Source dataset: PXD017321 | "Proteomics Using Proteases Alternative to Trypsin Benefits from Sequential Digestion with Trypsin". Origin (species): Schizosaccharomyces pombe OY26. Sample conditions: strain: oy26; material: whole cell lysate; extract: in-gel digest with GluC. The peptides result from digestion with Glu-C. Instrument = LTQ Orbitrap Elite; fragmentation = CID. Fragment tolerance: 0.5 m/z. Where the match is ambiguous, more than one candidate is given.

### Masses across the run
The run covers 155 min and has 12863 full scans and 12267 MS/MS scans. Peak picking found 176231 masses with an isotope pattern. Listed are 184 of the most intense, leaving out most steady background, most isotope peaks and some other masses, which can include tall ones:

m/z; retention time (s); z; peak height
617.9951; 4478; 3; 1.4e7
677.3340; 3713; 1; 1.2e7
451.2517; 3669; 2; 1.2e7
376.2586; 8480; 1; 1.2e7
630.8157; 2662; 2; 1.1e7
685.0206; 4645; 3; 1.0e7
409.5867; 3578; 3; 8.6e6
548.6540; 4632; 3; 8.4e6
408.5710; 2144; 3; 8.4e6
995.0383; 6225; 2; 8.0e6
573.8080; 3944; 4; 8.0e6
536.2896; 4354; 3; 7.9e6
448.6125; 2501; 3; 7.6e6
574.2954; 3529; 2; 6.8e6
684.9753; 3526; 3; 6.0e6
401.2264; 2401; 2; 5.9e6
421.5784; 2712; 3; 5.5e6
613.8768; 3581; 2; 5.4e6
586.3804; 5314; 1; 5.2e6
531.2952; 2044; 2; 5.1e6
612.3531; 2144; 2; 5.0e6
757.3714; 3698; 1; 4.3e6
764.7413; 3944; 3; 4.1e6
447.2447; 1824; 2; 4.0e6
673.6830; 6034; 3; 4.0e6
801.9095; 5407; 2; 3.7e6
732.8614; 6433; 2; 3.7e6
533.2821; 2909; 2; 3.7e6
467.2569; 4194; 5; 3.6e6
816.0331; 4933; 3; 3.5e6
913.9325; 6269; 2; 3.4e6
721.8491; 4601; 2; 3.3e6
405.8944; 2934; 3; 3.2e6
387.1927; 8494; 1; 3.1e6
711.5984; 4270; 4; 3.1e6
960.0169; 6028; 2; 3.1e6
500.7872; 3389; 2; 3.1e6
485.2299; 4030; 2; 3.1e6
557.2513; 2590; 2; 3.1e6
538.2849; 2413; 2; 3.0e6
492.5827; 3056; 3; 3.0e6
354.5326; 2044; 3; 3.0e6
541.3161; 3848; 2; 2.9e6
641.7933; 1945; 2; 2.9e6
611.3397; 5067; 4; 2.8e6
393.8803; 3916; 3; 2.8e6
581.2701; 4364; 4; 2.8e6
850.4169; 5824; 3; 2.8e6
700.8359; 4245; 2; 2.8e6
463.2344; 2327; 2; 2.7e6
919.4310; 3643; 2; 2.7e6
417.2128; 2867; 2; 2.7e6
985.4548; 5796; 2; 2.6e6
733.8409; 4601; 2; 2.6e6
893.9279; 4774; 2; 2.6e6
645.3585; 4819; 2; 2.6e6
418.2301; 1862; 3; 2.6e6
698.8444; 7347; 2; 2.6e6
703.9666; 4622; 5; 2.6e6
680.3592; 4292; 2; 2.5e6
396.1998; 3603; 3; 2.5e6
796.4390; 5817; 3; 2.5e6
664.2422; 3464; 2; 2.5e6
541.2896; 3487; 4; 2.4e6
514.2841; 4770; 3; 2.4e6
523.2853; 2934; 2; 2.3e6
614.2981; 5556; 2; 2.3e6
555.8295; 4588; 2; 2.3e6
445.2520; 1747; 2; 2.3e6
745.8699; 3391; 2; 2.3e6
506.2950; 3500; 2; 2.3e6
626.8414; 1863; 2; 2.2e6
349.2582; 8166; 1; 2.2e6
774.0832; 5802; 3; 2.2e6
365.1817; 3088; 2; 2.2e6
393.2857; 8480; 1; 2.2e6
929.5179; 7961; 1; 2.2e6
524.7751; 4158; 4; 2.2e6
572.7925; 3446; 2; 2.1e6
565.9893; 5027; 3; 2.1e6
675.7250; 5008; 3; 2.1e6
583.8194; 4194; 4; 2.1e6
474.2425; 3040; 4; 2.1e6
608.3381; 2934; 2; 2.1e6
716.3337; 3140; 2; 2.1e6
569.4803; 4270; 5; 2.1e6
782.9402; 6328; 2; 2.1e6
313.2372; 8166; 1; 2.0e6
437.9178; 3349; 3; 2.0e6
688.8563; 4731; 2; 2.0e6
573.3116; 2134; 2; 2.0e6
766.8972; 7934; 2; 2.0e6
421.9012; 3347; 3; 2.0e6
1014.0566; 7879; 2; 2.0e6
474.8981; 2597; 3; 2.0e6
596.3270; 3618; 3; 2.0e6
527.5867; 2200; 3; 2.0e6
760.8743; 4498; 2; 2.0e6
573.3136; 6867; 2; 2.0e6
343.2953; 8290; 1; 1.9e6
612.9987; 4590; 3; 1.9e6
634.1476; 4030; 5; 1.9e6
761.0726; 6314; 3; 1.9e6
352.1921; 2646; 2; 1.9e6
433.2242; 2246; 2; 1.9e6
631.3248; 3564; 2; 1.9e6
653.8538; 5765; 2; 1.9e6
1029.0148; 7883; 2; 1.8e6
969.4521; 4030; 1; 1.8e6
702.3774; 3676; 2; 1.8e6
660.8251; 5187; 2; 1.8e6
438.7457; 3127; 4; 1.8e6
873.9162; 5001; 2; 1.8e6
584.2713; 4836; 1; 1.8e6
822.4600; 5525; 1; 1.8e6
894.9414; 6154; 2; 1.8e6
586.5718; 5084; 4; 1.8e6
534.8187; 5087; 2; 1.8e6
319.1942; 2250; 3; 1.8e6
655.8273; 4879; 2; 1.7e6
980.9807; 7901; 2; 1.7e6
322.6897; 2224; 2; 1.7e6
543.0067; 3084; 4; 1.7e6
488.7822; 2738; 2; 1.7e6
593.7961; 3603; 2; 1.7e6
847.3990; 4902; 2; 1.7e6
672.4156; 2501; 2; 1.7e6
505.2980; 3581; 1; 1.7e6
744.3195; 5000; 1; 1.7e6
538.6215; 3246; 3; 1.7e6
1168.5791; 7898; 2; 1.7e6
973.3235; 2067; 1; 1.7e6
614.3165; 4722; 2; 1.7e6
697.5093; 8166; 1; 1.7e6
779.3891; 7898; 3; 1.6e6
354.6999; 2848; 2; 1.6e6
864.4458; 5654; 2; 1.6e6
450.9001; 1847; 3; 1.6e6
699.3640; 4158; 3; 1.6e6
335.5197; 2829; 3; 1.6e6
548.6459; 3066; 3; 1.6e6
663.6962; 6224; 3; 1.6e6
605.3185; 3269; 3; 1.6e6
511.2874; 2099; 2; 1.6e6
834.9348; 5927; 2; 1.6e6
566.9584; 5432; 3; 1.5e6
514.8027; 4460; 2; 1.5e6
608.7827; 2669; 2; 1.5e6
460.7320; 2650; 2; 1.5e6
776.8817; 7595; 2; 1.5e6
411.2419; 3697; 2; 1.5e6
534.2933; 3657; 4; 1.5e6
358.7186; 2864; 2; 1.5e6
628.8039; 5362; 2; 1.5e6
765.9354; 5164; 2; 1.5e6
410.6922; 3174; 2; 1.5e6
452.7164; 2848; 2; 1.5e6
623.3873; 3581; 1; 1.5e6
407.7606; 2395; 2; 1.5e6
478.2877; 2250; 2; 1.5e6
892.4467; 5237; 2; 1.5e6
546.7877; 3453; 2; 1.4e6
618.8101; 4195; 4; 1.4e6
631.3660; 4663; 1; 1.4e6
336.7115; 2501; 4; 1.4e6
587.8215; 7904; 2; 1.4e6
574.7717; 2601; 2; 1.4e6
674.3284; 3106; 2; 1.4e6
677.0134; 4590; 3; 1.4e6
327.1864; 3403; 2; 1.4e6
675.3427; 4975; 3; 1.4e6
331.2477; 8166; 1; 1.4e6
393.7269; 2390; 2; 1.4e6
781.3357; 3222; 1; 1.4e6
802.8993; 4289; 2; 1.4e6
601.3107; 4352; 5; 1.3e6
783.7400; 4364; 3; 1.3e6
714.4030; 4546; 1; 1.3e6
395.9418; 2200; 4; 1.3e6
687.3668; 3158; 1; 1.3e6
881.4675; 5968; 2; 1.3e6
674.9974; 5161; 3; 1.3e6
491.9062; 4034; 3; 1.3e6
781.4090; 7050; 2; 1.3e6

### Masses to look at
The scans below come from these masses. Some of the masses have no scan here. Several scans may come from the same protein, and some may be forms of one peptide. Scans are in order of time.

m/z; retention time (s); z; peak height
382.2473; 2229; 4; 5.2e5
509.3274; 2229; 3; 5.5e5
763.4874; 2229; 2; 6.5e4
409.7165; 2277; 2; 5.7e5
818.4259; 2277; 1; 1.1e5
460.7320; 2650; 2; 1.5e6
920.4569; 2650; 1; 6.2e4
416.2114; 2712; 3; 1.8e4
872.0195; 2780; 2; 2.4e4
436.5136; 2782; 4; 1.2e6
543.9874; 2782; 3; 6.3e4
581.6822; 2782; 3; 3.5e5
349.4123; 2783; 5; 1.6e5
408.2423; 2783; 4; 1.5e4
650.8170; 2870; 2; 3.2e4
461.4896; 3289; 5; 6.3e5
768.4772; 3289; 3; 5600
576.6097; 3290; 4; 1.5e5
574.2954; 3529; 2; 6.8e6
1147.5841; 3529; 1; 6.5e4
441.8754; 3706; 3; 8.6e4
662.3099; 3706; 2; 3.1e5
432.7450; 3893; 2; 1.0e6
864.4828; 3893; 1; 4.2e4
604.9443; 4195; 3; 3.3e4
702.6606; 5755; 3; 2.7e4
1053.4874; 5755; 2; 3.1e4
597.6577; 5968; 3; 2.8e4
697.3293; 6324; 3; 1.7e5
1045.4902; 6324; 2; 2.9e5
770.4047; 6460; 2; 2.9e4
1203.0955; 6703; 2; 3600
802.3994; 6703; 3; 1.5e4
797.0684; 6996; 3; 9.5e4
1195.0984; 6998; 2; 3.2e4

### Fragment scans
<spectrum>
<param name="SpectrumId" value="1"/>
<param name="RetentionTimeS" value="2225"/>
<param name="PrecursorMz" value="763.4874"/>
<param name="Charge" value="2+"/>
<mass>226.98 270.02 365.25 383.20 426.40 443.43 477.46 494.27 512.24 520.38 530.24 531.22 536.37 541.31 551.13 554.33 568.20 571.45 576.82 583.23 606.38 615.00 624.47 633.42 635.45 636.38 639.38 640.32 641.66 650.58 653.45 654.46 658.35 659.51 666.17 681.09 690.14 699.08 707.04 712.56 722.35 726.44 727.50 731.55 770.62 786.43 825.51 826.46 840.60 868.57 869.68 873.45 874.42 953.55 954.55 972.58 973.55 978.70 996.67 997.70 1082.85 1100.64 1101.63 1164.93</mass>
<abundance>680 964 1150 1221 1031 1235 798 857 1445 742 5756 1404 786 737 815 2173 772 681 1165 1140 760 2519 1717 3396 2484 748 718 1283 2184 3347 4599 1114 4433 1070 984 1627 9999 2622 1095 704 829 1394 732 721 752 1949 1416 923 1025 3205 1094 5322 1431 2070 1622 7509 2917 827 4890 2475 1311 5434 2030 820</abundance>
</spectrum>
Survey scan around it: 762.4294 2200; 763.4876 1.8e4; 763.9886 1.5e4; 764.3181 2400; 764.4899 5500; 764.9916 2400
Sequence: LLAKKVSKKPATLE, 99%
Protein: Probable pyruvate decarboxylase Pdc101 (pdc101, Q92345)
Explained peaks: b4 = 426.40 | y5-H2O = 512.24 | y5 = 530.24 | y5 isotope = 531.22 | b5-H2O = 536.37 | b5 = 554.33 | y11 2+ = 615.00 | b12 2+ = 633.42 | b6-H2O = 635.45 | y6-H2O = 640.32 | y12 2+ = 650.58 | b6 = 653.45 | b6 isotope = 654.46 | y6 = 658.35 | y6 isotope = 659.51 | b13 2+ = 690.14 | y13 2+ = 707.04 | a7 = 712.56 | y7 = 786.43 | a8 = 840.60 | b8 = 868.57 | b8 isotope = 869.68 | y8 = 873.45 | y8 isotope = 874.42 | y9 = 972.58 | y9 isotope = 973.55 | b9-H2O = 978.70 | b9 = 996.67 | b9 isotope = 997.70 | y10 = 1100.64 | y10 isotope = 1101.63

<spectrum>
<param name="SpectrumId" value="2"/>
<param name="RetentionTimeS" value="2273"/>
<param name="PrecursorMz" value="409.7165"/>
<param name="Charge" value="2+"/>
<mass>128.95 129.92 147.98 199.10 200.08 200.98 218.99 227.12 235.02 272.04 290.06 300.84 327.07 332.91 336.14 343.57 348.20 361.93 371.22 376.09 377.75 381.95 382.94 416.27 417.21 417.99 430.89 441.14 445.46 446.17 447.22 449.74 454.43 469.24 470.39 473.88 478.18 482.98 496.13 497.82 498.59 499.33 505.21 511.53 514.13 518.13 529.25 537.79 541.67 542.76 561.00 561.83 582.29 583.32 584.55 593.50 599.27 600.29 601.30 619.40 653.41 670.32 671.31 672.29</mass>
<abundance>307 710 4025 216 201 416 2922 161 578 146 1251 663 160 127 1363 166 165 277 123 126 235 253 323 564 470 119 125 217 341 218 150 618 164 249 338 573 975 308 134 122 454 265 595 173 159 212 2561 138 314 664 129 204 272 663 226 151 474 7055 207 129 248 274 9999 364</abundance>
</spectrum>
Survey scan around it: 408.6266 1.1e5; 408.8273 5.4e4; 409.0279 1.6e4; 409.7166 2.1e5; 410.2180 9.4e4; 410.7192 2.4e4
Sequence: KATDIAAE, 99%
Protein: Probable pyruvate decarboxylase Pdc101 (pdc101, Q92345)
Explained peaks: y1 = 147.98 | y2 = 218.99 | y3 = 290.06 | b7 2+ = 336.14 | b4 = 416.27 | y5 = 518.13 | b5 = 529.25 | b6-H2O = 582.29 | b6-NH3 = 583.32 | b6 = 600.29 | b7 = 671.31

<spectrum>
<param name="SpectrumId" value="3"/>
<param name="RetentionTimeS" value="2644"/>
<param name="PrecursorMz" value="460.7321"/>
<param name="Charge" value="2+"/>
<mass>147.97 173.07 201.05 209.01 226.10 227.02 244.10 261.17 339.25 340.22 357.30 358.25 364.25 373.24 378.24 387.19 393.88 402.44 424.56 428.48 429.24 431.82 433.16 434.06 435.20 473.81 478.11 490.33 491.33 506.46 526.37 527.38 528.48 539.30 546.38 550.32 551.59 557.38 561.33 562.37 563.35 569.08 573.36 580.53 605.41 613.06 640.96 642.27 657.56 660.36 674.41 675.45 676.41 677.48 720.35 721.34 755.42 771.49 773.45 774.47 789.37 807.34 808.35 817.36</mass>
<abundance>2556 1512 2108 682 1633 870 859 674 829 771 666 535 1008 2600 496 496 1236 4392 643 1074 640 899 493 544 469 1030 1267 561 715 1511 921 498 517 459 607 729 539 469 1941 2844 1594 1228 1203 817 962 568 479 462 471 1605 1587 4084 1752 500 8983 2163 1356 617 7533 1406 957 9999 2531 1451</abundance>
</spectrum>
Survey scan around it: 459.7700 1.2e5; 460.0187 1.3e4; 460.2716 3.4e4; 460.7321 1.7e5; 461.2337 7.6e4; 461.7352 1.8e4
Sequence: ISDKESLE, 95%
Protein: Probable pyruvate decarboxylase Pdc101 (pdc101, Q92345)
Explained peaks: y1 = 147.97 | a2 = 173.07 | b2 = 201.05 | y2 = 261.17 | b5 = 573.36 | y5 = 605.41 | b6-H2O = 642.27 | b6 = 660.36 | y6 = 720.35 | y6 isotope = 721.34 | b7-H2O = 755.42 | b7 = 773.45 | b7 isotope = 774.47 | y7-H2O = 789.37 | y7 = 807.34 | y7 isotope = 808.35

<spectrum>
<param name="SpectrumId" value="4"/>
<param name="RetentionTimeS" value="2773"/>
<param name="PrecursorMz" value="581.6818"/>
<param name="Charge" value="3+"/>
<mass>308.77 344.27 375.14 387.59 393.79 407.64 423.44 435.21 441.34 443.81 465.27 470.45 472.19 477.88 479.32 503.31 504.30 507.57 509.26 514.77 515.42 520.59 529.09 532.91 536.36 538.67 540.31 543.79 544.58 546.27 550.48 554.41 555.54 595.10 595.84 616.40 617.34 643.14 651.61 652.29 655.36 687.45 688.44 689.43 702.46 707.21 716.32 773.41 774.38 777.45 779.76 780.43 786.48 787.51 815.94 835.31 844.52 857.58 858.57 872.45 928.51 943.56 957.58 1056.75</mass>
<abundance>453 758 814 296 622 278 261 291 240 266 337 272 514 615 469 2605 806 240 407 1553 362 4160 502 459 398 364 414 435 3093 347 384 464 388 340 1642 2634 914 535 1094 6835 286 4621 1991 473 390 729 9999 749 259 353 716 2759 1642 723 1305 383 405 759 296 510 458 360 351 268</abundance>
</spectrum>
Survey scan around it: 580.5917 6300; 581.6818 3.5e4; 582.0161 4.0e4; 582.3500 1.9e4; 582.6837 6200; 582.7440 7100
Sequence: IAKKLTC[+57.0215]AAVAIKRAE, 99%
Protein: Probable pyruvate decarboxylase Pdc101 (pdc101, Q92345)
Explained peaks: y3 = 375.14 | b4 = 441.34 | b8 2+ = 443.81 | b9 2+ = 479.32 | y4 = 503.31 | y4 isotope = 504.30 | y14 3+ = 520.59 | b5 = 554.41 | y5 = 616.40 | y5 isotope = 617.34 | y12 2+ = 652.29 | y6 = 687.45 | y6 isotope = 688.44 | y13 2+ = 716.32 | y14 2+ = 780.43 | y7 = 786.48 | y15 2+ = 815.94 | y8 = 857.58 | y8 isotope = 858.57 | y9 = 928.51 | b9 = 957.58 | b10 = 1056.75

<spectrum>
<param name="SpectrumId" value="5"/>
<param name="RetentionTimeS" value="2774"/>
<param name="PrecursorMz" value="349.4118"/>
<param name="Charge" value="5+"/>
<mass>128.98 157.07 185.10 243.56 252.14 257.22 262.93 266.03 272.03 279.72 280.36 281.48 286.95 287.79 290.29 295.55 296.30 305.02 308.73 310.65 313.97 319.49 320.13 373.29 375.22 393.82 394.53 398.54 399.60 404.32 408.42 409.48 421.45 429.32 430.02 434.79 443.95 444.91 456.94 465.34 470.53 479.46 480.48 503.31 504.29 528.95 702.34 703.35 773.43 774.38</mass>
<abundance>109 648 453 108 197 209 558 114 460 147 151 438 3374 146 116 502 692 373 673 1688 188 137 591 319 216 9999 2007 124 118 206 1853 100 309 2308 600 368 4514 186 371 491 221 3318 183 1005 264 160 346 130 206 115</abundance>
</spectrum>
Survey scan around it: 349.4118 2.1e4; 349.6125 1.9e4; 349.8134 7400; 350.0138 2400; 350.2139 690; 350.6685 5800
The same neutral mass as scan 4, in a different charge state and at about the same time. The peaks in common include scan 4's b8 2+, b9 2+, y3 and y4.
Sequence: IAKKLTC[+57.0215]AAVAIKRAE, 99%
Protein: Probable pyruvate decarboxylase Pdc101 (pdc101, Q92345)
Explained peaks: b2 = 185.10 | y8 3+ = 286.95 | y5 2+ = 308.73 | y9 3+ = 310.65 | y3 = 375.22 | y7 2+ = 393.82 | b7 2+ = 408.42 | y8 2+ = 429.32 | b8 2+ = 443.95 | b9 2+ = 479.46 | y4 = 503.31 | y4 isotope = 504.29

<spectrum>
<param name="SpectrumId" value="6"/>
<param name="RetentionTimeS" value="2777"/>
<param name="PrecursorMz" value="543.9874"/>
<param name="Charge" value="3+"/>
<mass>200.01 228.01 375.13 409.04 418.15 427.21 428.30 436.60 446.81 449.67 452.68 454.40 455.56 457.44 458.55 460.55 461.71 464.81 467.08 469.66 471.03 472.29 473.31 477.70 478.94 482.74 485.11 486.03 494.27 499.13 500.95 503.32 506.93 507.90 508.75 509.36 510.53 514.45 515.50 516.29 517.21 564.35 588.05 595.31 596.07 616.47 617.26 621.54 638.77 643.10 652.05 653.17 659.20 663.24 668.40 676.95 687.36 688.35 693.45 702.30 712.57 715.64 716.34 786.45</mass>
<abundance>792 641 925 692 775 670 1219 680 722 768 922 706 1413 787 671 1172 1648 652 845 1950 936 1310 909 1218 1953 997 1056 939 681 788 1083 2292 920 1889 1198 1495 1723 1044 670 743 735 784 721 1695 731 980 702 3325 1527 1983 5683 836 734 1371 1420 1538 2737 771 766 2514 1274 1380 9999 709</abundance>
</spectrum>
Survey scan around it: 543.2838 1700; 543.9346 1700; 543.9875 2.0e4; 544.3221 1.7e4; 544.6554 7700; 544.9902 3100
Against scan 4, the neutral mass is about 113.08 Da lighter. The two peak together, so the shorter may have broken off the longer in the ion source. Shared peaks include that scan's y3, y4, y5, y6, y7, y12 2+ and y13 2+.
Sequence: AKKLTC[+57.0215]AAVAIKRAE, 99%
Protein: Probable pyruvate decarboxylase Pdc101 (pdc101, Q92345)
Explained peaks: b2 = 200.01 | y3 = 375.13 | y9 2+ = 464.81 | b9 2+ = 472.29 | y4 = 503.32 | b10 2+ = 507.90 | b11 2+ = 564.35 | y11 2+ = 595.31 | y5 = 616.47 | y12 2+ = 652.05 | y6 = 687.36 | y6 isotope = 688.35 | b6 = 702.30 | y13 2+ = 716.34 | y7 = 786.45

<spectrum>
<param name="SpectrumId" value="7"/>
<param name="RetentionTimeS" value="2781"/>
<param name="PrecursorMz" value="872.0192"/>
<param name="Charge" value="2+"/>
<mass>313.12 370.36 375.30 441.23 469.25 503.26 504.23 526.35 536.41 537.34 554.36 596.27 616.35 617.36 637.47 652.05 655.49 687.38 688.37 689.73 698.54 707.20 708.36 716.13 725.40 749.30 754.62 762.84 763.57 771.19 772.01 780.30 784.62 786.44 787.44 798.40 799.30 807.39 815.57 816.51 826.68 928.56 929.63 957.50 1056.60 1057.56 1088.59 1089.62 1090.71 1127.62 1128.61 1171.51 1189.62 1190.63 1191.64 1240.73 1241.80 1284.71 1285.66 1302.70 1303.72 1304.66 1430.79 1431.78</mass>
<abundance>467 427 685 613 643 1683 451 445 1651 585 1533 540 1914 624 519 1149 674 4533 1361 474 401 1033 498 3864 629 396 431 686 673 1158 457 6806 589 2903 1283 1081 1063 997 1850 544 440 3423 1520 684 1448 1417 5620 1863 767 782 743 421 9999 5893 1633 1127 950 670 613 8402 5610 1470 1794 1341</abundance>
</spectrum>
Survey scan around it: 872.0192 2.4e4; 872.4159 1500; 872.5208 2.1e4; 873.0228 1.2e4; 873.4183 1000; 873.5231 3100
Same neutral mass as scan 4, at another charge and at about the same time. Shared peaks include that scan's y4, y5, y6, y7, y9, y12 2+, y13 2+ and y14 2+.
Sequence: IAKKLTC[+57.0215]AAVAIKRAE, 99%
Protein: Probable pyruvate decarboxylase Pdc101 (pdc101, Q92345)
Explained peaks: b3 = 313.12 | y3 = 375.30 | b4 = 441.23 | y4 = 503.26 | y4 isotope = 504.23 | a5 = 526.35 | b5-H2O = 536.41 | b5 = 554.36 | y5 = 616.35 | y5 isotope = 617.36 | b6-H2O = 637.47 | y12 2+ = 652.05 | b6 = 655.49 | y6 = 687.38 | y6 isotope = 688.37 | y13 2+ = 716.13 | y14 2+ = 780.30 | y7 = 786.44 | b7-NH3 = 798.40 | b7 or y15 2+ = 815.57 | y9 = 928.56 | y9 isotope = 929.63 | b9 = 957.50 | b10 = 1056.60 | y10 = 1088.59 | y10 isotope = 1089.62 | b11 = 1127.62 | y11-H2O = 1171.51 | y11 = 1189.62 | y11 isotope = 1190.63 | b12 = 1240.73 | b12 isotope = 1241.80 | y12-H2O = 1284.71 | y12 = 1302.70 | y12 isotope = 1303.72 | y13 = 1430.79 | y13 isotope = 1431.78

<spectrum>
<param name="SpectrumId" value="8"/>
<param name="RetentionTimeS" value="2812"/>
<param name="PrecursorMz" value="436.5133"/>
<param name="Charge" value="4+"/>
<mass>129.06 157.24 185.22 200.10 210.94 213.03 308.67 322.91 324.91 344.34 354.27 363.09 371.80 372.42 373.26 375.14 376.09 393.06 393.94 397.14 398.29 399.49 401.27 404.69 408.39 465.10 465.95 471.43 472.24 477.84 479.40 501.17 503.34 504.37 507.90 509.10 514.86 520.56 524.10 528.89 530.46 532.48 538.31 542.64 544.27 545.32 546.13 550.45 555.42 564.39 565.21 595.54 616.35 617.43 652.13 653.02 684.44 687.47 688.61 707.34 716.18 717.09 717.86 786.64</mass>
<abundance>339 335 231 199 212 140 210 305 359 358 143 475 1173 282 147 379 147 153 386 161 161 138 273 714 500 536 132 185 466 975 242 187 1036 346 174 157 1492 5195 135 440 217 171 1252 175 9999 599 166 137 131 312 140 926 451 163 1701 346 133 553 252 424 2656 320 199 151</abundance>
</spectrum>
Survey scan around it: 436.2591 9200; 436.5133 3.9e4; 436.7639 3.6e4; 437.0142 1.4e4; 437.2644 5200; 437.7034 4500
The same neutral mass as scan 7, in a different charge state. The peaks in common include that scan's y3, y4, y5, y6, y12 2+ and y13 2+.
Sequence: IAKKLTC[+57.0215]AAVAIKRAE, 99%
Protein: Probable pyruvate decarboxylase Pdc101 (pdc101, Q92345)
Explained peaks: b2 = 185.22 | y3 = 375.14 | y13 3+ = 477.84 | b9 2+ = 479.40 | y4 = 503.34 | y4 isotope = 504.37 | y14 3+ = 520.56 | b10 2+ = 528.89 | y15 3+ = 544.27 | b11 2+ = 564.39 | y11 2+ = 595.54 | y5 = 616.35 | y5 isotope = 617.43 | y12 2+ = 652.13 | y6 = 687.47 | y6 isotope = 688.61 | y13 2+ = 716.18

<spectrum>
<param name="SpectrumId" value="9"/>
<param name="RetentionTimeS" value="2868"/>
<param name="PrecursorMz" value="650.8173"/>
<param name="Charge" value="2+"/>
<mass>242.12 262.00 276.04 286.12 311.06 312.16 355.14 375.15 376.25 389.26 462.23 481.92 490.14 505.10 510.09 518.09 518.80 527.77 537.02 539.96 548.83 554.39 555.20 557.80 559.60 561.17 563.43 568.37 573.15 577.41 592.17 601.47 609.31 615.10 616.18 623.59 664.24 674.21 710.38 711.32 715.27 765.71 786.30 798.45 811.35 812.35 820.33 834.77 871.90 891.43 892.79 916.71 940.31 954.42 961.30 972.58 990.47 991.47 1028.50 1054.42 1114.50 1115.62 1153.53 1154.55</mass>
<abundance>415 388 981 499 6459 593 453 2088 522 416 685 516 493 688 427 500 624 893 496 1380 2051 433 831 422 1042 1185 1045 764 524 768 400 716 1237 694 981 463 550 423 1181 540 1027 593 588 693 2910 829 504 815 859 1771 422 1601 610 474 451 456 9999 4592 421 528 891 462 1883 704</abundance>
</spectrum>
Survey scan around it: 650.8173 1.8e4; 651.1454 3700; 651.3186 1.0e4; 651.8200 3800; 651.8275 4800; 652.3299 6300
Sequence: VSSSETTKAVYE, 99%
Protein: Probable pyruvate decarboxylase Pdc101 (pdc101, Q92345)
Explained peaks: y2 = 311.06 | a5 = 462.23 | b5 = 490.14 | y10-H2O 2+ = 548.83 | y10 2+ = 557.80 | b6-H2O = 573.15 | y5 = 609.31 | a7 = 664.24 | b7-H2O = 674.21 | y6 = 710.38 | y6 isotope = 711.32 | y7 = 811.35 | y7 isotope = 812.35 | b8 = 820.33 | b9 = 891.43 | b10-H2O = 972.58 | b10 = 990.47 | b10 isotope = 991.47 | y10 = 1114.50 | y10 isotope = 1115.62 | b11 = 1153.53 | b11 isotope = 1154.55

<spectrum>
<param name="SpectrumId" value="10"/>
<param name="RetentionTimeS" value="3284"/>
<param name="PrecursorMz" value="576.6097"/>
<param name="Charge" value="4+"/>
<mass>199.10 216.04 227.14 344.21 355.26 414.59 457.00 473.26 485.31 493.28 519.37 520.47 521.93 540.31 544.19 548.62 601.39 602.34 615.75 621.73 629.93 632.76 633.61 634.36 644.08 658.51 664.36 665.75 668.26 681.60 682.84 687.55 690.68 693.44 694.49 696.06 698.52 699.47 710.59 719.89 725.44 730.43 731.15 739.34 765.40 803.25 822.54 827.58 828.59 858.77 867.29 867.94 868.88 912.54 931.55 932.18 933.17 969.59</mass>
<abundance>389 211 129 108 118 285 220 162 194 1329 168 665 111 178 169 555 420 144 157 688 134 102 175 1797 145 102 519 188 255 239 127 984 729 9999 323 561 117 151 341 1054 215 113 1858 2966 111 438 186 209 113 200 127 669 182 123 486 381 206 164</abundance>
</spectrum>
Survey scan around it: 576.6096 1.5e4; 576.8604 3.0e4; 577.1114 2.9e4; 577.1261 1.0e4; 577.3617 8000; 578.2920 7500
Sequence: LISKKEKPILLAGPKLRAAGAE, 99%
Protein: Probable pyruvate decarboxylase Pdc101 (pdc101, Q92345)
Explained peaks: a2 = 199.10 | y9 2+ = 457.00 | y15 3+ = 493.28 | y13 2+ = 634.36 | b12 2+ = 668.26 | y7 or b13-H2O 2+ = 687.55 | y14 2+ = 690.68 | y20 3+ = 693.44 | b21 3+ = 719.89 | y21 3+ = 731.15 | y15 2+ = 739.34 | y16 2+ = 803.25 | b7 = 827.58 | b7 isotope = 828.59 | y18 2+ = 931.55

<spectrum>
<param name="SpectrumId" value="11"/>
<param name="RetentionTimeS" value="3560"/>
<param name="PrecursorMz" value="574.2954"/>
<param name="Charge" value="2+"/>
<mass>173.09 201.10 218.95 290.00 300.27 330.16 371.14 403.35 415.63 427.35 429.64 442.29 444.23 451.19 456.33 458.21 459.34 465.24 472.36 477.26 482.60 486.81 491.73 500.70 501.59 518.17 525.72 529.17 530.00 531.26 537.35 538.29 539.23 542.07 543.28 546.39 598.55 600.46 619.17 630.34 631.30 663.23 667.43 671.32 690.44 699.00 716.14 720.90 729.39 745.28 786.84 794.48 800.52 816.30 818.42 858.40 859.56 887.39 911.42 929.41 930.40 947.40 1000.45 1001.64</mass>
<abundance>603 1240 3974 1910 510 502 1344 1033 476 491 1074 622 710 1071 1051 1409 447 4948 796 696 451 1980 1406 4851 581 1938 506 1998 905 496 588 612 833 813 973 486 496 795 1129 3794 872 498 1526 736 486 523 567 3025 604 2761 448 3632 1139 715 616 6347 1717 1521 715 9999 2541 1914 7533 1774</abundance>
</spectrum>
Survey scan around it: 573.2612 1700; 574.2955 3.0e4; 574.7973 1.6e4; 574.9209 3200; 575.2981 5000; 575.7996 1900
Compared with scan 2, the neutral mass is about 329.16 Da heavier. Recurring here: scan 2's y2, y3 and y5. Moved by the same mass, divided by the ion's charge: scan 2's b4 to 745.28 (b7 here), b5 to 858.40 (b8 here), b6 to 929.41 (b9 here), b7 to 1000.45 (b10 here), b7 2+ to 500.70 (b10 2+ here).
Sequence: SLEKATDIAAE, 99%
Protein: Probable pyruvate decarboxylase Pdc101 (pdc101, Q92345)
Explained peaks: a2 = 173.09 | b2 = 201.10 | y2 = 218.95 | y3 = 290.00 | b3 = 330.16 | b8 2+ = 429.64 | b4 = 458.21 | b4 isotope = 459.34 | b9 2+ or y9-H2O 2+ = 465.24 | b10 2+ = 500.70 | y5 = 518.17 | b5 = 529.17 | b5 isotope = 530.00 | y6 = 619.17 | b6 = 630.34 | b6 isotope = 631.30 | b7 = 745.28 | y8 = 818.42 | b8 = 858.40 | b8 isotope = 859.56 | b9-H2O = 911.42 | b9 = 929.41 | y9 = 947.40 | b10 = 1000.45 | b10 isotope = 1001.64

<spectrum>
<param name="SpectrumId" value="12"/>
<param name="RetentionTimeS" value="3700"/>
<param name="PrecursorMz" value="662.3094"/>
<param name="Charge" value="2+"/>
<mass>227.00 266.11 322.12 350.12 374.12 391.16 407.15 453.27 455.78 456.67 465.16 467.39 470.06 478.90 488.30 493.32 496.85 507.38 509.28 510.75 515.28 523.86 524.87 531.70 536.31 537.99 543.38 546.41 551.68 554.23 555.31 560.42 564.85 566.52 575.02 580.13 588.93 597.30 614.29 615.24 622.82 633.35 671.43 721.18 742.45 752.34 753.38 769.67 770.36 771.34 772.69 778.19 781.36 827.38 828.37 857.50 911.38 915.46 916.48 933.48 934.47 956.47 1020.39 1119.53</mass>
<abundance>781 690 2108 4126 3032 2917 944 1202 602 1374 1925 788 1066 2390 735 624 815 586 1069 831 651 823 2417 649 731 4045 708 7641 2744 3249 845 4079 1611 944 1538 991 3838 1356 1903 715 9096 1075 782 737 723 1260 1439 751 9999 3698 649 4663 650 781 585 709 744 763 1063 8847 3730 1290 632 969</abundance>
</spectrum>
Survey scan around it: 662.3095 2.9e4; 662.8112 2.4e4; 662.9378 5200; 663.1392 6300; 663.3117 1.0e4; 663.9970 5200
Sequence: HKNYAGVYWGE, 99%
Protein: Probable pyruvate decarboxylase Pdc101 (pdc101, Q92345)
Explained peaks: b2 = 266.11 | y3 = 391.16 | a4 = 515.28 | y4-H2O = 536.31 | b4 = 543.38 | y4 = 554.23 | y4 isotope = 555.31 | b9 2+ = 560.42 | b10 2+ = 588.93 | b5-NH3 = 597.30 | b5 = 614.29 | b5 isotope = 615.24 | b6 = 671.43 | a7 = 742.45 | b7-H2O = 752.34 | b7-NH3 = 753.38 | b7 = 770.36 | b7 isotope = 771.34 | y7 = 781.36 | b8-H2O = 915.46 | b8-NH3 = 916.48 | b8 = 933.48 | b8 isotope = 934.47 | b9 = 1119.53

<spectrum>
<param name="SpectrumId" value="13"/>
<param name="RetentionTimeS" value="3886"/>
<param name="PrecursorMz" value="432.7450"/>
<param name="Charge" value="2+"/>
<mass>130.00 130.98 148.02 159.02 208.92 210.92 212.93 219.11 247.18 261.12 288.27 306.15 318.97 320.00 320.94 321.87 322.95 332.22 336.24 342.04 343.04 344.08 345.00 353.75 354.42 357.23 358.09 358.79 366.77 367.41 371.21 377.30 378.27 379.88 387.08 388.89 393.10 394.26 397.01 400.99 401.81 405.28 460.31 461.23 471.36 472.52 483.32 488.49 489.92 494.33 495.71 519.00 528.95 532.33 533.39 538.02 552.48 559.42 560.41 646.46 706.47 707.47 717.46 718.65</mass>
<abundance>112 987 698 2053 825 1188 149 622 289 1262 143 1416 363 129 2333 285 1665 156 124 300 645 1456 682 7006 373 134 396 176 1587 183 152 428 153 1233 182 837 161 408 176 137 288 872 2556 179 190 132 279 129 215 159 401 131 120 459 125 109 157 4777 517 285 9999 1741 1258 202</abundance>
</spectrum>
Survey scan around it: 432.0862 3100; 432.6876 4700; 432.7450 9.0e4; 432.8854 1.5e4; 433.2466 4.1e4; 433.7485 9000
Sequence: SAFVKLAE, 99%
Protein: Probable pyruvate decarboxylase Pdc101 (pdc101, Q92345)
Explained peaks: a2 or y1-NH3 = 130.98 | y1 = 148.02 | b2 = 159.02 | y2 = 219.11 | b3 = 306.15 | y6 2+ = 353.75 | a4 = 377.30 | b4 = 405.28 | y4 = 460.31 | y4 isotope = 461.23 | y5 = 559.42 | y5 isotope = 560.41 | b6 = 646.46 | y6 = 706.47 | y6 isotope = 707.47 | b7 = 717.46 | b7 isotope = 718.65

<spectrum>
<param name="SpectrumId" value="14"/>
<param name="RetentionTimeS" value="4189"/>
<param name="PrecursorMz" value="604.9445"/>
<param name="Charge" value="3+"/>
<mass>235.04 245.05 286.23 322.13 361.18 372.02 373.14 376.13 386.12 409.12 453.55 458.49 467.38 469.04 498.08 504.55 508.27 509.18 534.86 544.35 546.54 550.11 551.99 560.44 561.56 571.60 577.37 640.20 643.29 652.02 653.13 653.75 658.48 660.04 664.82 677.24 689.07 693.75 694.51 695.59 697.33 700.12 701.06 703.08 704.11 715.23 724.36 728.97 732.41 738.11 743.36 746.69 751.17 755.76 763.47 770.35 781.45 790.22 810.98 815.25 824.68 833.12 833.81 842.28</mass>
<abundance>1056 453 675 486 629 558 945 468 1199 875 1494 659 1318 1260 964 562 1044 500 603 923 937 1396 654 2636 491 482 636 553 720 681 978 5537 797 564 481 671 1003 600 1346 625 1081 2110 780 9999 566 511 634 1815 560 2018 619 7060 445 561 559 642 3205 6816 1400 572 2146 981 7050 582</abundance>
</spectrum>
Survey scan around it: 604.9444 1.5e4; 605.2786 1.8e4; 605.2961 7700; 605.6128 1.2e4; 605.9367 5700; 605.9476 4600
Against scan 12, the neutral mass is about 489.21 Da heavier. Shared peaks include scan 12's b7 and b9 2+. Shifted by that mass, divided by the ion's charge: that scan's b10 2+ to 833.81 (b15 2+ here).
Sequence: HKNYAGVYWGEVSSSE, 99%
Protein: Probable pyruvate decarboxylase Pdc101 (pdc101, Q92345)
Explained peaks: y2 = 235.04 | y3 = 322.13 | b7 2+ = 386.12 | y4 = 409.12 | b8 2+ = 467.38 | b12 3+ = 469.04 | b13 3+ = 498.08 | y5 = 508.27 | b9 2+ = 560.44 | b11 2+ = 653.75 | y7 or b12-NH3 2+ = 694.51 | b12 2+ = 703.08 | b13 2+ = 746.69 | b7 = 770.35 | b14 2+ = 790.22 | b15 2+ = 833.81

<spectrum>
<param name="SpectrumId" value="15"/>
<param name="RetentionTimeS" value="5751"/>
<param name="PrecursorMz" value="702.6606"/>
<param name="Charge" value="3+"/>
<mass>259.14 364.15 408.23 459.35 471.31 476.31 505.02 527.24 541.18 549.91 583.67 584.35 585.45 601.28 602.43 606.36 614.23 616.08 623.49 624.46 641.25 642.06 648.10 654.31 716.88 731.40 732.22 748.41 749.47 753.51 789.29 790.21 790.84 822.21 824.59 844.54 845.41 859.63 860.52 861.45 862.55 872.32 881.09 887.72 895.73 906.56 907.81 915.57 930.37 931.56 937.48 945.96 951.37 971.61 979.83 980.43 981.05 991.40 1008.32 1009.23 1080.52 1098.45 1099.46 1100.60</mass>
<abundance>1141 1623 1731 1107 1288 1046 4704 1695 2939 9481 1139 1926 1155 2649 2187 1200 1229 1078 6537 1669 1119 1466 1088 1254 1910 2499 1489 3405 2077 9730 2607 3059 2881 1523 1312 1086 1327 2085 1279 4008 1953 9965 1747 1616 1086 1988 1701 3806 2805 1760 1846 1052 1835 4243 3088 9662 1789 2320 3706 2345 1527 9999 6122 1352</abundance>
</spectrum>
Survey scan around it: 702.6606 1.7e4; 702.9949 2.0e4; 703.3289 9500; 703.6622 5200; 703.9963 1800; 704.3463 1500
Sequence: ALNC[+57.0215]AAFIM[+15.9949]PAAKGFYSEE, 99%
Protein: Probable pyruvate decarboxylase Pdc101 (pdc101, Q92345)
Explained peaks: y2-H2O = 259.14 | y3 = 364.15 | b4 = 459.35 | b9 2+ = 505.02 | y4 = 527.24 | y10 2+ = 549.91 | b6-NH3 = 584.35 | b6 = 601.28 | y11 2+ = 623.49 | b14 2+ = 716.88 | y6 = 731.40 | y6 isotope = 732.22 | b7 = 748.41 | b7 isotope = 749.47 | y13 2+ = 753.51 | y14 2+ = 789.29 | b15 2+ = 790.21 | y15 2+ = 824.59 | b8 = 861.45 | b8 isotope = 862.55 | b16 2+ = 872.32 | b17-H2O 2+ = 906.56 | b17 2+ = 915.57 | y8 = 930.37 | y8 isotope = 931.56 | b18 2+ = 980.43 | b9 = 1008.32 | b9 isotope = 1009.23 | y10 = 1098.45 | y10 isotope = 1099.46

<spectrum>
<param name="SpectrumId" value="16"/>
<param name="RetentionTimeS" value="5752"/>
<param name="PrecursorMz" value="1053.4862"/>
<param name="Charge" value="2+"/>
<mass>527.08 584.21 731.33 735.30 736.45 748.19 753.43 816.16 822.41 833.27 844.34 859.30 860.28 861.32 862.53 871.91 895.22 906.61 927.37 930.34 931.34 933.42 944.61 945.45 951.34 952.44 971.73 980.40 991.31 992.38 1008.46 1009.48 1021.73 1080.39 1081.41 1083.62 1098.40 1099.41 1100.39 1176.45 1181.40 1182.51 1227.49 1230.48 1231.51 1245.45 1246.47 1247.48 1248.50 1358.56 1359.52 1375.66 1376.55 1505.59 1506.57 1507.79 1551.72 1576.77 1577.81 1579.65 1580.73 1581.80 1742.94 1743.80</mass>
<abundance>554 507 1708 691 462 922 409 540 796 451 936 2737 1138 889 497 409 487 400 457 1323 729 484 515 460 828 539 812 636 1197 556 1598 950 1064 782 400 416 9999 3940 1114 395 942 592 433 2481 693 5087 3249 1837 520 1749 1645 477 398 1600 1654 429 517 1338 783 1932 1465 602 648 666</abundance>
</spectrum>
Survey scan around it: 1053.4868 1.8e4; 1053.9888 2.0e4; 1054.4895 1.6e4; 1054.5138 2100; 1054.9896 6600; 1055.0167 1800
The same neutral mass as scan 15, at another charge and at about the same time. Shared peaks include that scan's b7, b8, b9, y4, y8, y10 and y13 2+.
Sequence: ALNC[+57.0215]AAFIM[+15.9949]PAAKGFYSEE, 99%
Protein: Probable pyruvate decarboxylase Pdc101 (pdc101, Q92345)
Explained peaks: y4 = 527.08 | b6-NH3 = 584.21 | b7-NH3 or y6 = 731.33 | b7 = 748.19 | y13 2+ = 753.43 | a8 = 833.27 | b8-NH3 = 844.34 | y7 = 859.30 | y7 isotope = 860.28 | b8 = 861.32 | y8 = 930.34 | y8 isotope = 931.34 | a9 = 980.40 | b9-NH3 = 991.31 | b9-NH3 isotope = 992.38 | b9 = 1008.46 | b9 isotope = 1009.48 | y10-H2O = 1080.39 | y10 = 1098.40 | y10 isotope = 1099.41 | b11 = 1176.45 | y11-H2O = 1227.49 | b12-NH3 = 1230.48 | b12-NH3 isotope = 1231.51 | y11 = 1245.45 | y11 isotope = 1246.47 | y12 = 1358.56 | y12 isotope = 1359.52 | b13 = 1375.66 | b13 isotope = 1376.55 | y13 = 1505.59 | y13 isotope = 1506.57 | a15 = 1551.72 | y14 = 1576.77 | y14 isotope = 1577.81 | b15 = 1579.65 | b15 isotope = 1580.73

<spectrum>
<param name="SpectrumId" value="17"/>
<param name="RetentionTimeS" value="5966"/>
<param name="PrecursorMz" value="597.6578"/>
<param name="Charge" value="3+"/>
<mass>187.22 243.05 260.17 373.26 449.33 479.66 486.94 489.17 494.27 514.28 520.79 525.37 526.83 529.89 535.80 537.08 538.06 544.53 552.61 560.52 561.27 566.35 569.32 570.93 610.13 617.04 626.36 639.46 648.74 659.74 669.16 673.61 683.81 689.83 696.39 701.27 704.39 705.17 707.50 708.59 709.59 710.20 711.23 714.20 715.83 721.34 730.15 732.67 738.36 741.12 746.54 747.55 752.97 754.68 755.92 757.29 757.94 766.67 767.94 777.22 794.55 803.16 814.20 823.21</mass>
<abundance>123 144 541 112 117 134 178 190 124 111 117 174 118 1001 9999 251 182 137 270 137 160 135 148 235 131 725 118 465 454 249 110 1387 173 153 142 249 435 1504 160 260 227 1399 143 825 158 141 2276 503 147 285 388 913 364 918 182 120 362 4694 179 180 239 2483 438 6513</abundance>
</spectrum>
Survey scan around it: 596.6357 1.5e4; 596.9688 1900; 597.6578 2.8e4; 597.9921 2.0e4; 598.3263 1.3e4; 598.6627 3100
Sequence: DAPVMIDHAIRQAILQ, 99%
Protein: Probable pyruvate decarboxylase Pdc101 (pdc101, Q92345)
Explained peaks: y2 = 260.17 | y14-H2O 3+ = 529.89 | y14 3+ = 535.80 | y11 2+ = 639.46 | y12 2+ = 705.17 | b13 2+ = 710.20 | y13 2+ = 754.68 | b14 2+ = 766.67 | y14 2+ = 803.16 | b15 2+ = 823.21

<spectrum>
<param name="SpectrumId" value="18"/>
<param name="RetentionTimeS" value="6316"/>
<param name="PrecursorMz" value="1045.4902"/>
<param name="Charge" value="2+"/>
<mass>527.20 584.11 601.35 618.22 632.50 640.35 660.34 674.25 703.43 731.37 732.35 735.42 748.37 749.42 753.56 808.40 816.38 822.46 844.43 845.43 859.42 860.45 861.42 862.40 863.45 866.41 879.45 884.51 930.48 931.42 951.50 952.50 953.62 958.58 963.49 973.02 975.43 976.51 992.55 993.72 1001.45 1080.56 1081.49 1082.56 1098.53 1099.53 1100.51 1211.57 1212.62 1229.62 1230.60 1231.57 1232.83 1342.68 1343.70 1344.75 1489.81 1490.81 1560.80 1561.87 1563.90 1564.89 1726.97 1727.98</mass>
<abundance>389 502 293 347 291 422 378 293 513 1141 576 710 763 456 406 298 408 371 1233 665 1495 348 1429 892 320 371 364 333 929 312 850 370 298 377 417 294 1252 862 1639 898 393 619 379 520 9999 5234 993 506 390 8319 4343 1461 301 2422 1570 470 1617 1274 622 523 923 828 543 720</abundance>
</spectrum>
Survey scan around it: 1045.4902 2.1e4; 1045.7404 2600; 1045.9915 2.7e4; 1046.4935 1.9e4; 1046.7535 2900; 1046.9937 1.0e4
Against scan 16, this peptide measures about 15.99 Da lighter. Recurring here: that scan's b7, b8, y4, y7, y8 and y10. Moved by the same mass: that scan's b9 to 992.55, b15 to 1563.90, y11 to 1229.62, y12 to 1342.68, y13 to 1489.81.
Sequence: ALNC[+57.0215]AAFIMPAAKGFYSEE, 99%
Protein: Probable pyruvate decarboxylase Pdc101 (pdc101, Q92345)
Explained peaks: y4 = 527.20 | b6 = 601.35 | y5 = 674.25 | y6 or b7-NH3 = 731.37 | b7 = 748.37 | b7 isotope = 749.42 | y15 2+ = 816.38 | b8-NH3 = 844.43 | b8-NH3 isotope = 845.43 | y7 = 859.42 | y7 isotope = 860.45 | b8 = 861.42 | b8 isotope = 862.40 | y8 = 930.48 | y8 isotope = 931.42 | b9-NH3 = 975.43 | b9-NH3 isotope = 976.51 | b9 = 992.55 | b9 isotope = 993.72 | y9 = 1001.45 | y10-H2O = 1080.56 | y10 = 1098.53 | y10 isotope = 1099.53 | y11-H2O = 1211.57 | y11 = 1229.62 | y11 isotope = 1230.60 | y12 = 1342.68 | y12 isotope = 1343.70 | y13 = 1489.81 | y13 isotope = 1490.81 | y14 = 1560.80 | y14 isotope = 1561.87 | b15 = 1563.90 | b15 isotope = 1564.89 | b16 = 1726.97 | b16 isotope = 1727.98

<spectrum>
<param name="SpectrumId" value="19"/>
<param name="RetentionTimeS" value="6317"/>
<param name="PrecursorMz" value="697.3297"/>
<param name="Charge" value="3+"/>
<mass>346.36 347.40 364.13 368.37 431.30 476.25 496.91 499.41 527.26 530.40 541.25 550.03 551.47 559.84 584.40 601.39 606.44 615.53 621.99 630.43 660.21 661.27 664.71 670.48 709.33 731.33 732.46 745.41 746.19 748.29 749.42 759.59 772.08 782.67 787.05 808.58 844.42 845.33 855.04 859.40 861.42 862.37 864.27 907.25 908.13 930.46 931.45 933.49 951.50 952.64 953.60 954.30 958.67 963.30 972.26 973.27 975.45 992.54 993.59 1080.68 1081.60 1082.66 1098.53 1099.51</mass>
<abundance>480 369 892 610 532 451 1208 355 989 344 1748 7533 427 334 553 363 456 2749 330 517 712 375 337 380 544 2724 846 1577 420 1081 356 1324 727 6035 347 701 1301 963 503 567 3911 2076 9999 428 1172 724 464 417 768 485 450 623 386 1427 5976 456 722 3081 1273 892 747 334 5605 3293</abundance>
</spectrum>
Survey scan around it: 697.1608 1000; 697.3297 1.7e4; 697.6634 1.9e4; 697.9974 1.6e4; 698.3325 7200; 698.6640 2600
The same neutral mass as scan 18, at another charge and at about the same time. Recurring here: that scan's b6, b7, b8, b9, y4, y7, y8 and y10.
Sequence: ALNC[+57.0215]AAFIMPAAKGFYSEE, 99%
Protein: Probable pyruvate decarboxylase Pdc101 (pdc101, Q92345)
Explained peaks: y3 = 364.13 | b9 2+ = 496.91 | y4 = 527.26 | y10 2+ = 550.03 | b6 = 601.39 | y11 2+ = 615.53 | y6 = 731.33 | y6 isotope = 732.46 | y13 2+ = 745.41 | b7 = 748.29 | b7 isotope = 749.42 | b15 2+ = 782.67 | b8-NH3 = 844.42 | y7 = 859.40 | b8 = 861.42 | b8 isotope = 862.37 | b16 2+ = 864.27 | y8 = 930.46 | y8 isotope = 931.45 | b18 2+ = 972.26 | b9-NH3 = 975.45 | b9 = 992.54 | b9 isotope = 993.59 | y10 = 1098.53 | y10 isotope = 1099.51

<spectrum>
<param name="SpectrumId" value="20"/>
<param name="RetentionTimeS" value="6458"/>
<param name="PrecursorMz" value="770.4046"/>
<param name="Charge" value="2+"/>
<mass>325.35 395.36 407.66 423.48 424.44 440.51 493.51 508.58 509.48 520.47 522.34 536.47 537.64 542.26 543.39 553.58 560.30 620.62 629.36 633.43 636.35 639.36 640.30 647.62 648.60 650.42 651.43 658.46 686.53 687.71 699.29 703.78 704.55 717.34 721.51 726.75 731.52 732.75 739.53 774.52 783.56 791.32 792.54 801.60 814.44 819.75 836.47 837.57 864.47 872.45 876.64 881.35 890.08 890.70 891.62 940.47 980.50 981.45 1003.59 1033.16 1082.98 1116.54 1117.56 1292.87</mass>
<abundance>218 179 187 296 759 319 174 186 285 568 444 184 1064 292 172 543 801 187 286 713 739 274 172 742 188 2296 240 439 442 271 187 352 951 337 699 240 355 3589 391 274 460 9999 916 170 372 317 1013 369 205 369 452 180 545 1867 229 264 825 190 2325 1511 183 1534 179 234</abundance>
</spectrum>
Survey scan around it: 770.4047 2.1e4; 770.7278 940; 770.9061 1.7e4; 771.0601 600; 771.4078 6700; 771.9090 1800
Sequence: NLPVILVSGSPNTND, 99%
Protein: Probable pyruvate decarboxylase Pdc101 (pdc101, Q92345)
Explained peaks: b3 = 325.35 | b4 = 424.44 | a5 = 509.48 | b5-NH3 = 520.47 | b5 = 537.64 | y5-H2O = 542.26 | y5 = 560.30 | y6-H2O = 629.36 | b6-NH3 = 633.43 | b6 = 650.42 | b6 isotope = 651.43 | y7 = 704.55 | a7 = 721.51 | b7-H2O = 731.52 | y8 = 791.32 | b8 = 836.47 | b8 isotope = 837.57 | y9-H2O = 872.45 | b9-NH3 = 876.64 | y9 = 890.70 | y9 isotope = 891.62 | b10 = 980.50 | b10 isotope = 981.45 | y10 = 1003.59 | y11 = 1116.54 | y11 isotope = 1117.56 | b13 = 1292.87

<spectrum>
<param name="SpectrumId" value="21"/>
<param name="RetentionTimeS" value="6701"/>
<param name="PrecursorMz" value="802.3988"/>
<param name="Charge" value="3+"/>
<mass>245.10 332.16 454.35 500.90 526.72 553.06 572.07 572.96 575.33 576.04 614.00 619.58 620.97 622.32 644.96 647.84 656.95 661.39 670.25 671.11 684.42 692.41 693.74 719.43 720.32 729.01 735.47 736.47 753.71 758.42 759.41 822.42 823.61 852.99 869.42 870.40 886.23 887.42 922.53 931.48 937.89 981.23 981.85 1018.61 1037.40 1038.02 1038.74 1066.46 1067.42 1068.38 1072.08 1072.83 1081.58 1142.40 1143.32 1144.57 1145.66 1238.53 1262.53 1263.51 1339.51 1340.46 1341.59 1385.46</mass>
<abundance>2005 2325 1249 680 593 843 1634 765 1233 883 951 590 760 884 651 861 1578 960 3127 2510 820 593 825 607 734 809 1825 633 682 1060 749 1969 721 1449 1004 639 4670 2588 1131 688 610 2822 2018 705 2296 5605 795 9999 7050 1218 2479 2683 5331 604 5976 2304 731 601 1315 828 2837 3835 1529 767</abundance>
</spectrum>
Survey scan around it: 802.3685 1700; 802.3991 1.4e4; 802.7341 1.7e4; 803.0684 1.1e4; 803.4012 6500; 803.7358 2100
Sequence: IPTNM[+15.9949]ANQPC[+57.0215]PVPGPISAVISPE, 90%
Protein: Probable pyruvate decarboxylase Pdc101 (pdc101, Q92345)
Explained peaks: y2 = 245.10 | y3 = 332.16 | b11 2+ = 620.97 | b12-H2O 2+ = 661.39 | b12 2+ = 670.25 | b7 = 758.42 | b8-NH3 = 869.42 | b8-NH3 isotope = 870.40 | b8 = 886.23 | b8 isotope = 887.42 | b18-H2O 2+ = 922.53 | b18 2+ = 931.48 | b19 2+ = 981.23 | b20 2+ = 1038.02 | y11 = 1066.46 | y11 isotope = 1067.42 | b21-H2O 2+ = 1072.08 | b10 = 1143.32 | y13 = 1262.53 | y13 isotope = 1263.51 | b12 = 1339.51

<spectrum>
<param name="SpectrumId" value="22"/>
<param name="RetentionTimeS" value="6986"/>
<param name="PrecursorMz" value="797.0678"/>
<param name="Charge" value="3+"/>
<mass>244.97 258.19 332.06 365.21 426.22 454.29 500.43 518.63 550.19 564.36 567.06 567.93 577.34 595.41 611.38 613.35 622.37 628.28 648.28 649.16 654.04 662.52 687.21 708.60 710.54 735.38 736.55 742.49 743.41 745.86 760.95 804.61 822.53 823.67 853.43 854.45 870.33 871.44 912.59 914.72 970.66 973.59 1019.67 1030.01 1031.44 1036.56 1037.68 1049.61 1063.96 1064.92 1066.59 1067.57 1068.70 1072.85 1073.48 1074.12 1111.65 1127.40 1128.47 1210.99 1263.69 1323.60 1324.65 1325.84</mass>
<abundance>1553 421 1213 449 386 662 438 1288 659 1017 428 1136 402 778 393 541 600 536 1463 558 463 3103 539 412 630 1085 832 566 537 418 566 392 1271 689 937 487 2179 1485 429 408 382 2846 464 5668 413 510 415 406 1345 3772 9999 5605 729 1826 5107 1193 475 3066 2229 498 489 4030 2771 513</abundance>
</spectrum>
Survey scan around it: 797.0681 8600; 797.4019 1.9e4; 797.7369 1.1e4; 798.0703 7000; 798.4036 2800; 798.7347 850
Compared with scan 21, this peptide measures about 15.99 Da lighter. Shared peaks include scan 21's y2, y3 and y11. Moved by the same mass, divided by the ion's charge: that scan's b8 to 870.33, b10 to 1127.40, b12 to 1323.60, b12 2+ to 662.52, b20 2+ to 1030.01.
Sequence: IPTNMANQPC[+57.0215]PVPGPISAVISPE, 90%
Protein: Probable pyruvate decarboxylase Pdc101 (pdc101, Q92345)
Explained peaks: y2 = 244.97 | y3 = 332.06 | b4 = 426.22 | b10 2+ = 564.36 | b6 = 628.28 | b12 2+ = 662.52 | b8 = 870.33 | b8 isotope = 871.44 | b20 2+ = 1030.01 | b21-H2O 2+ = 1063.96 | y11 = 1066.59 | y11 isotope = 1067.57 | b21 2+ = 1073.48 | b10 = 1127.40 | b10 isotope = 1128.47 | b12 = 1323.60 | b12 isotope = 1324.65

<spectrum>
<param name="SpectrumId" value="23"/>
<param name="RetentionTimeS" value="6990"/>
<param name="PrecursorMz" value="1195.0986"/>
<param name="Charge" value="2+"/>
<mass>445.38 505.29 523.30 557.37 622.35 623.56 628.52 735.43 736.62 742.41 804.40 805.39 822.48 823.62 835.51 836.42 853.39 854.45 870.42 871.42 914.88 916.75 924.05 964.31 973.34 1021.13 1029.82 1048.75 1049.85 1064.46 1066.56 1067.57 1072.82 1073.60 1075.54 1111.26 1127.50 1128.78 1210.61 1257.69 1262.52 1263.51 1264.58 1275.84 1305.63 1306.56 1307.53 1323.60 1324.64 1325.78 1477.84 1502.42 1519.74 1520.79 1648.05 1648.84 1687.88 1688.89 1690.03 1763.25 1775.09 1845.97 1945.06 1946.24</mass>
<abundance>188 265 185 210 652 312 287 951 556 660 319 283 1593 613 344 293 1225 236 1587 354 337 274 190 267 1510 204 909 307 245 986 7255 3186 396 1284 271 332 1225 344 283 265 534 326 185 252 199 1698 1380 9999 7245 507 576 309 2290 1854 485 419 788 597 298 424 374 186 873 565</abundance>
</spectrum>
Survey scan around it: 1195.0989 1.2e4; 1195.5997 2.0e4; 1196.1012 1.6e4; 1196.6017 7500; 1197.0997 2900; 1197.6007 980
The same neutral mass as scan 22, in a different charge state and at about the same time. Shared peaks include scan 22's b8, b10, b12 and y11.
Sequence: IPTNMANQPC[+57.0215]PVPGPISAVISPE, 99%
Protein: Probable pyruvate decarboxylase Pdc101 (pdc101, Q92345)
Explained peaks: y4 = 445.38 | b5 = 557.37 | b7 = 742.41 | b8-NH3 = 853.39 | b8-NH3 isotope = 854.45 | b8 = 870.42 | b8 isotope = 871.42 | y11 = 1066.56 | y11 isotope = 1067.57 | b10 = 1127.50 | b12-H2O = 1305.63 | b12-NH3 = 1306.56 | b12-NH3 isotope = 1307.53 | b12 = 1323.60 | b12 isotope = 1324.64 | b14 = 1477.84 | y15 = 1519.74 | y15 isotope = 1520.79 | b16 = 1687.88 | b16 isotope = 1688.89 | b18 = 1845.97 | b19 = 1945.06 | b19 isotope = 1946.24

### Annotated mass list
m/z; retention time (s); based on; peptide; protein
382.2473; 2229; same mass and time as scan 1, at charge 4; LLAKKVSKKPATLE; pdc101
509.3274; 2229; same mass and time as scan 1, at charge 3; LLAKKVSKKPATLE; pdc101
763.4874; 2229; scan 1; LLAKKVSKKPATLE; pdc101
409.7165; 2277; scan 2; KATDIAAE; pdc101
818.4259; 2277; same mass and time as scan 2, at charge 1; KATDIAAE; pdc101
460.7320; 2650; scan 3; ISDKESLE; pdc101
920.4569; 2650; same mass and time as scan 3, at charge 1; ISDKESLE; pdc101
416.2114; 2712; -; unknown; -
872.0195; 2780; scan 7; IAKKLTC[+57.0215]AAVAIKRAE; pdc101
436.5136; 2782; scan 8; IAKKLTC[+57.0215]AAVAIKRAE; pdc101
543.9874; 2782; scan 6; AKKLTC[+57.0215]AAVAIKRAE; pdc101
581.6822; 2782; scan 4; IAKKLTC[+57.0215]AAVAIKRAE; pdc101
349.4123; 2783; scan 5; IAKKLTC[+57.0215]AAVAIKRAE; pdc101
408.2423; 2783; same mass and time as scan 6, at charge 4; AKKLTC[+57.0215]AAVAIKRAE; pdc101
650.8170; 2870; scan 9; VSSSETTKAVYE; pdc101
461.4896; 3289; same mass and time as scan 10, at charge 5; LISKKEKPILLAGPKLRAAGAE; pdc101
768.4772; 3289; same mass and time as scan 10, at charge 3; LISKKEKPILLAGPKLRAAGAE; pdc101
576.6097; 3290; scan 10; LISKKEKPILLAGPKLRAAGAE; pdc101
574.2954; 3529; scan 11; SLEKATDIAAE; pdc101
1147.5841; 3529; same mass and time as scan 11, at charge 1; SLEKATDIAAE; pdc101
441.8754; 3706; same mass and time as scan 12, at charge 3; HKNYAGVYWGE; pdc101
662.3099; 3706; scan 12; HKNYAGVYWGE; pdc101
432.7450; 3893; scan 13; SAFVKLAE; pdc101
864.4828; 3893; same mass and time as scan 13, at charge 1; SAFVKLAE; pdc101
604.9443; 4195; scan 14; HKNYAGVYWGEVSSSE; pdc101
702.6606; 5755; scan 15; ALNC[+57.0215]AAFIM[+15.9949]PAAKGFYSEE; pdc101
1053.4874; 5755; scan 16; ALNC[+57.0215]AAFIM[+15.9949]PAAKGFYSEE; pdc101
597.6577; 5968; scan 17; DAPVMIDHAIRQAILQ; pdc101
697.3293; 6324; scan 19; ALNC[+57.0215]AAFIMPAAKGFYSEE; pdc101
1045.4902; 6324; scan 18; ALNC[+57.0215]AAFIMPAAKGFYSEE; pdc101
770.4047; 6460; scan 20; NLPVILVSGSPNTND; pdc101
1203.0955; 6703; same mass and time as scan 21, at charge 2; IPTNM[+15.9949]ANQPC[+57.0215]PVPGPISAVISPE; pdc101
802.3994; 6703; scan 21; IPTNM[+15.9949]ANQPC[+57.0215]PVPGPISAVISPE; pdc101
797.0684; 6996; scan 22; IPTNMANQPC[+57.0215]PVPGPISAVISPE; pdc101
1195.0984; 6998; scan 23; IPTNMANQPC[+57.0215]PVPGPISAVISPE; pdc101

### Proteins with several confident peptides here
- Scans 1, 2, 3, 4, 5, 6, 7, 8, 9, 10, 11, 12, 13, 14, 15, 16, 17, 18, 19, 20, 21, 22 and 23: 15 peptides of Probable pyruvate decarboxylase Pdc101 (pdc101, Q92345). These scans cover residues 97-111, 133-164, 172-282 and 337-350 of its 569 residues.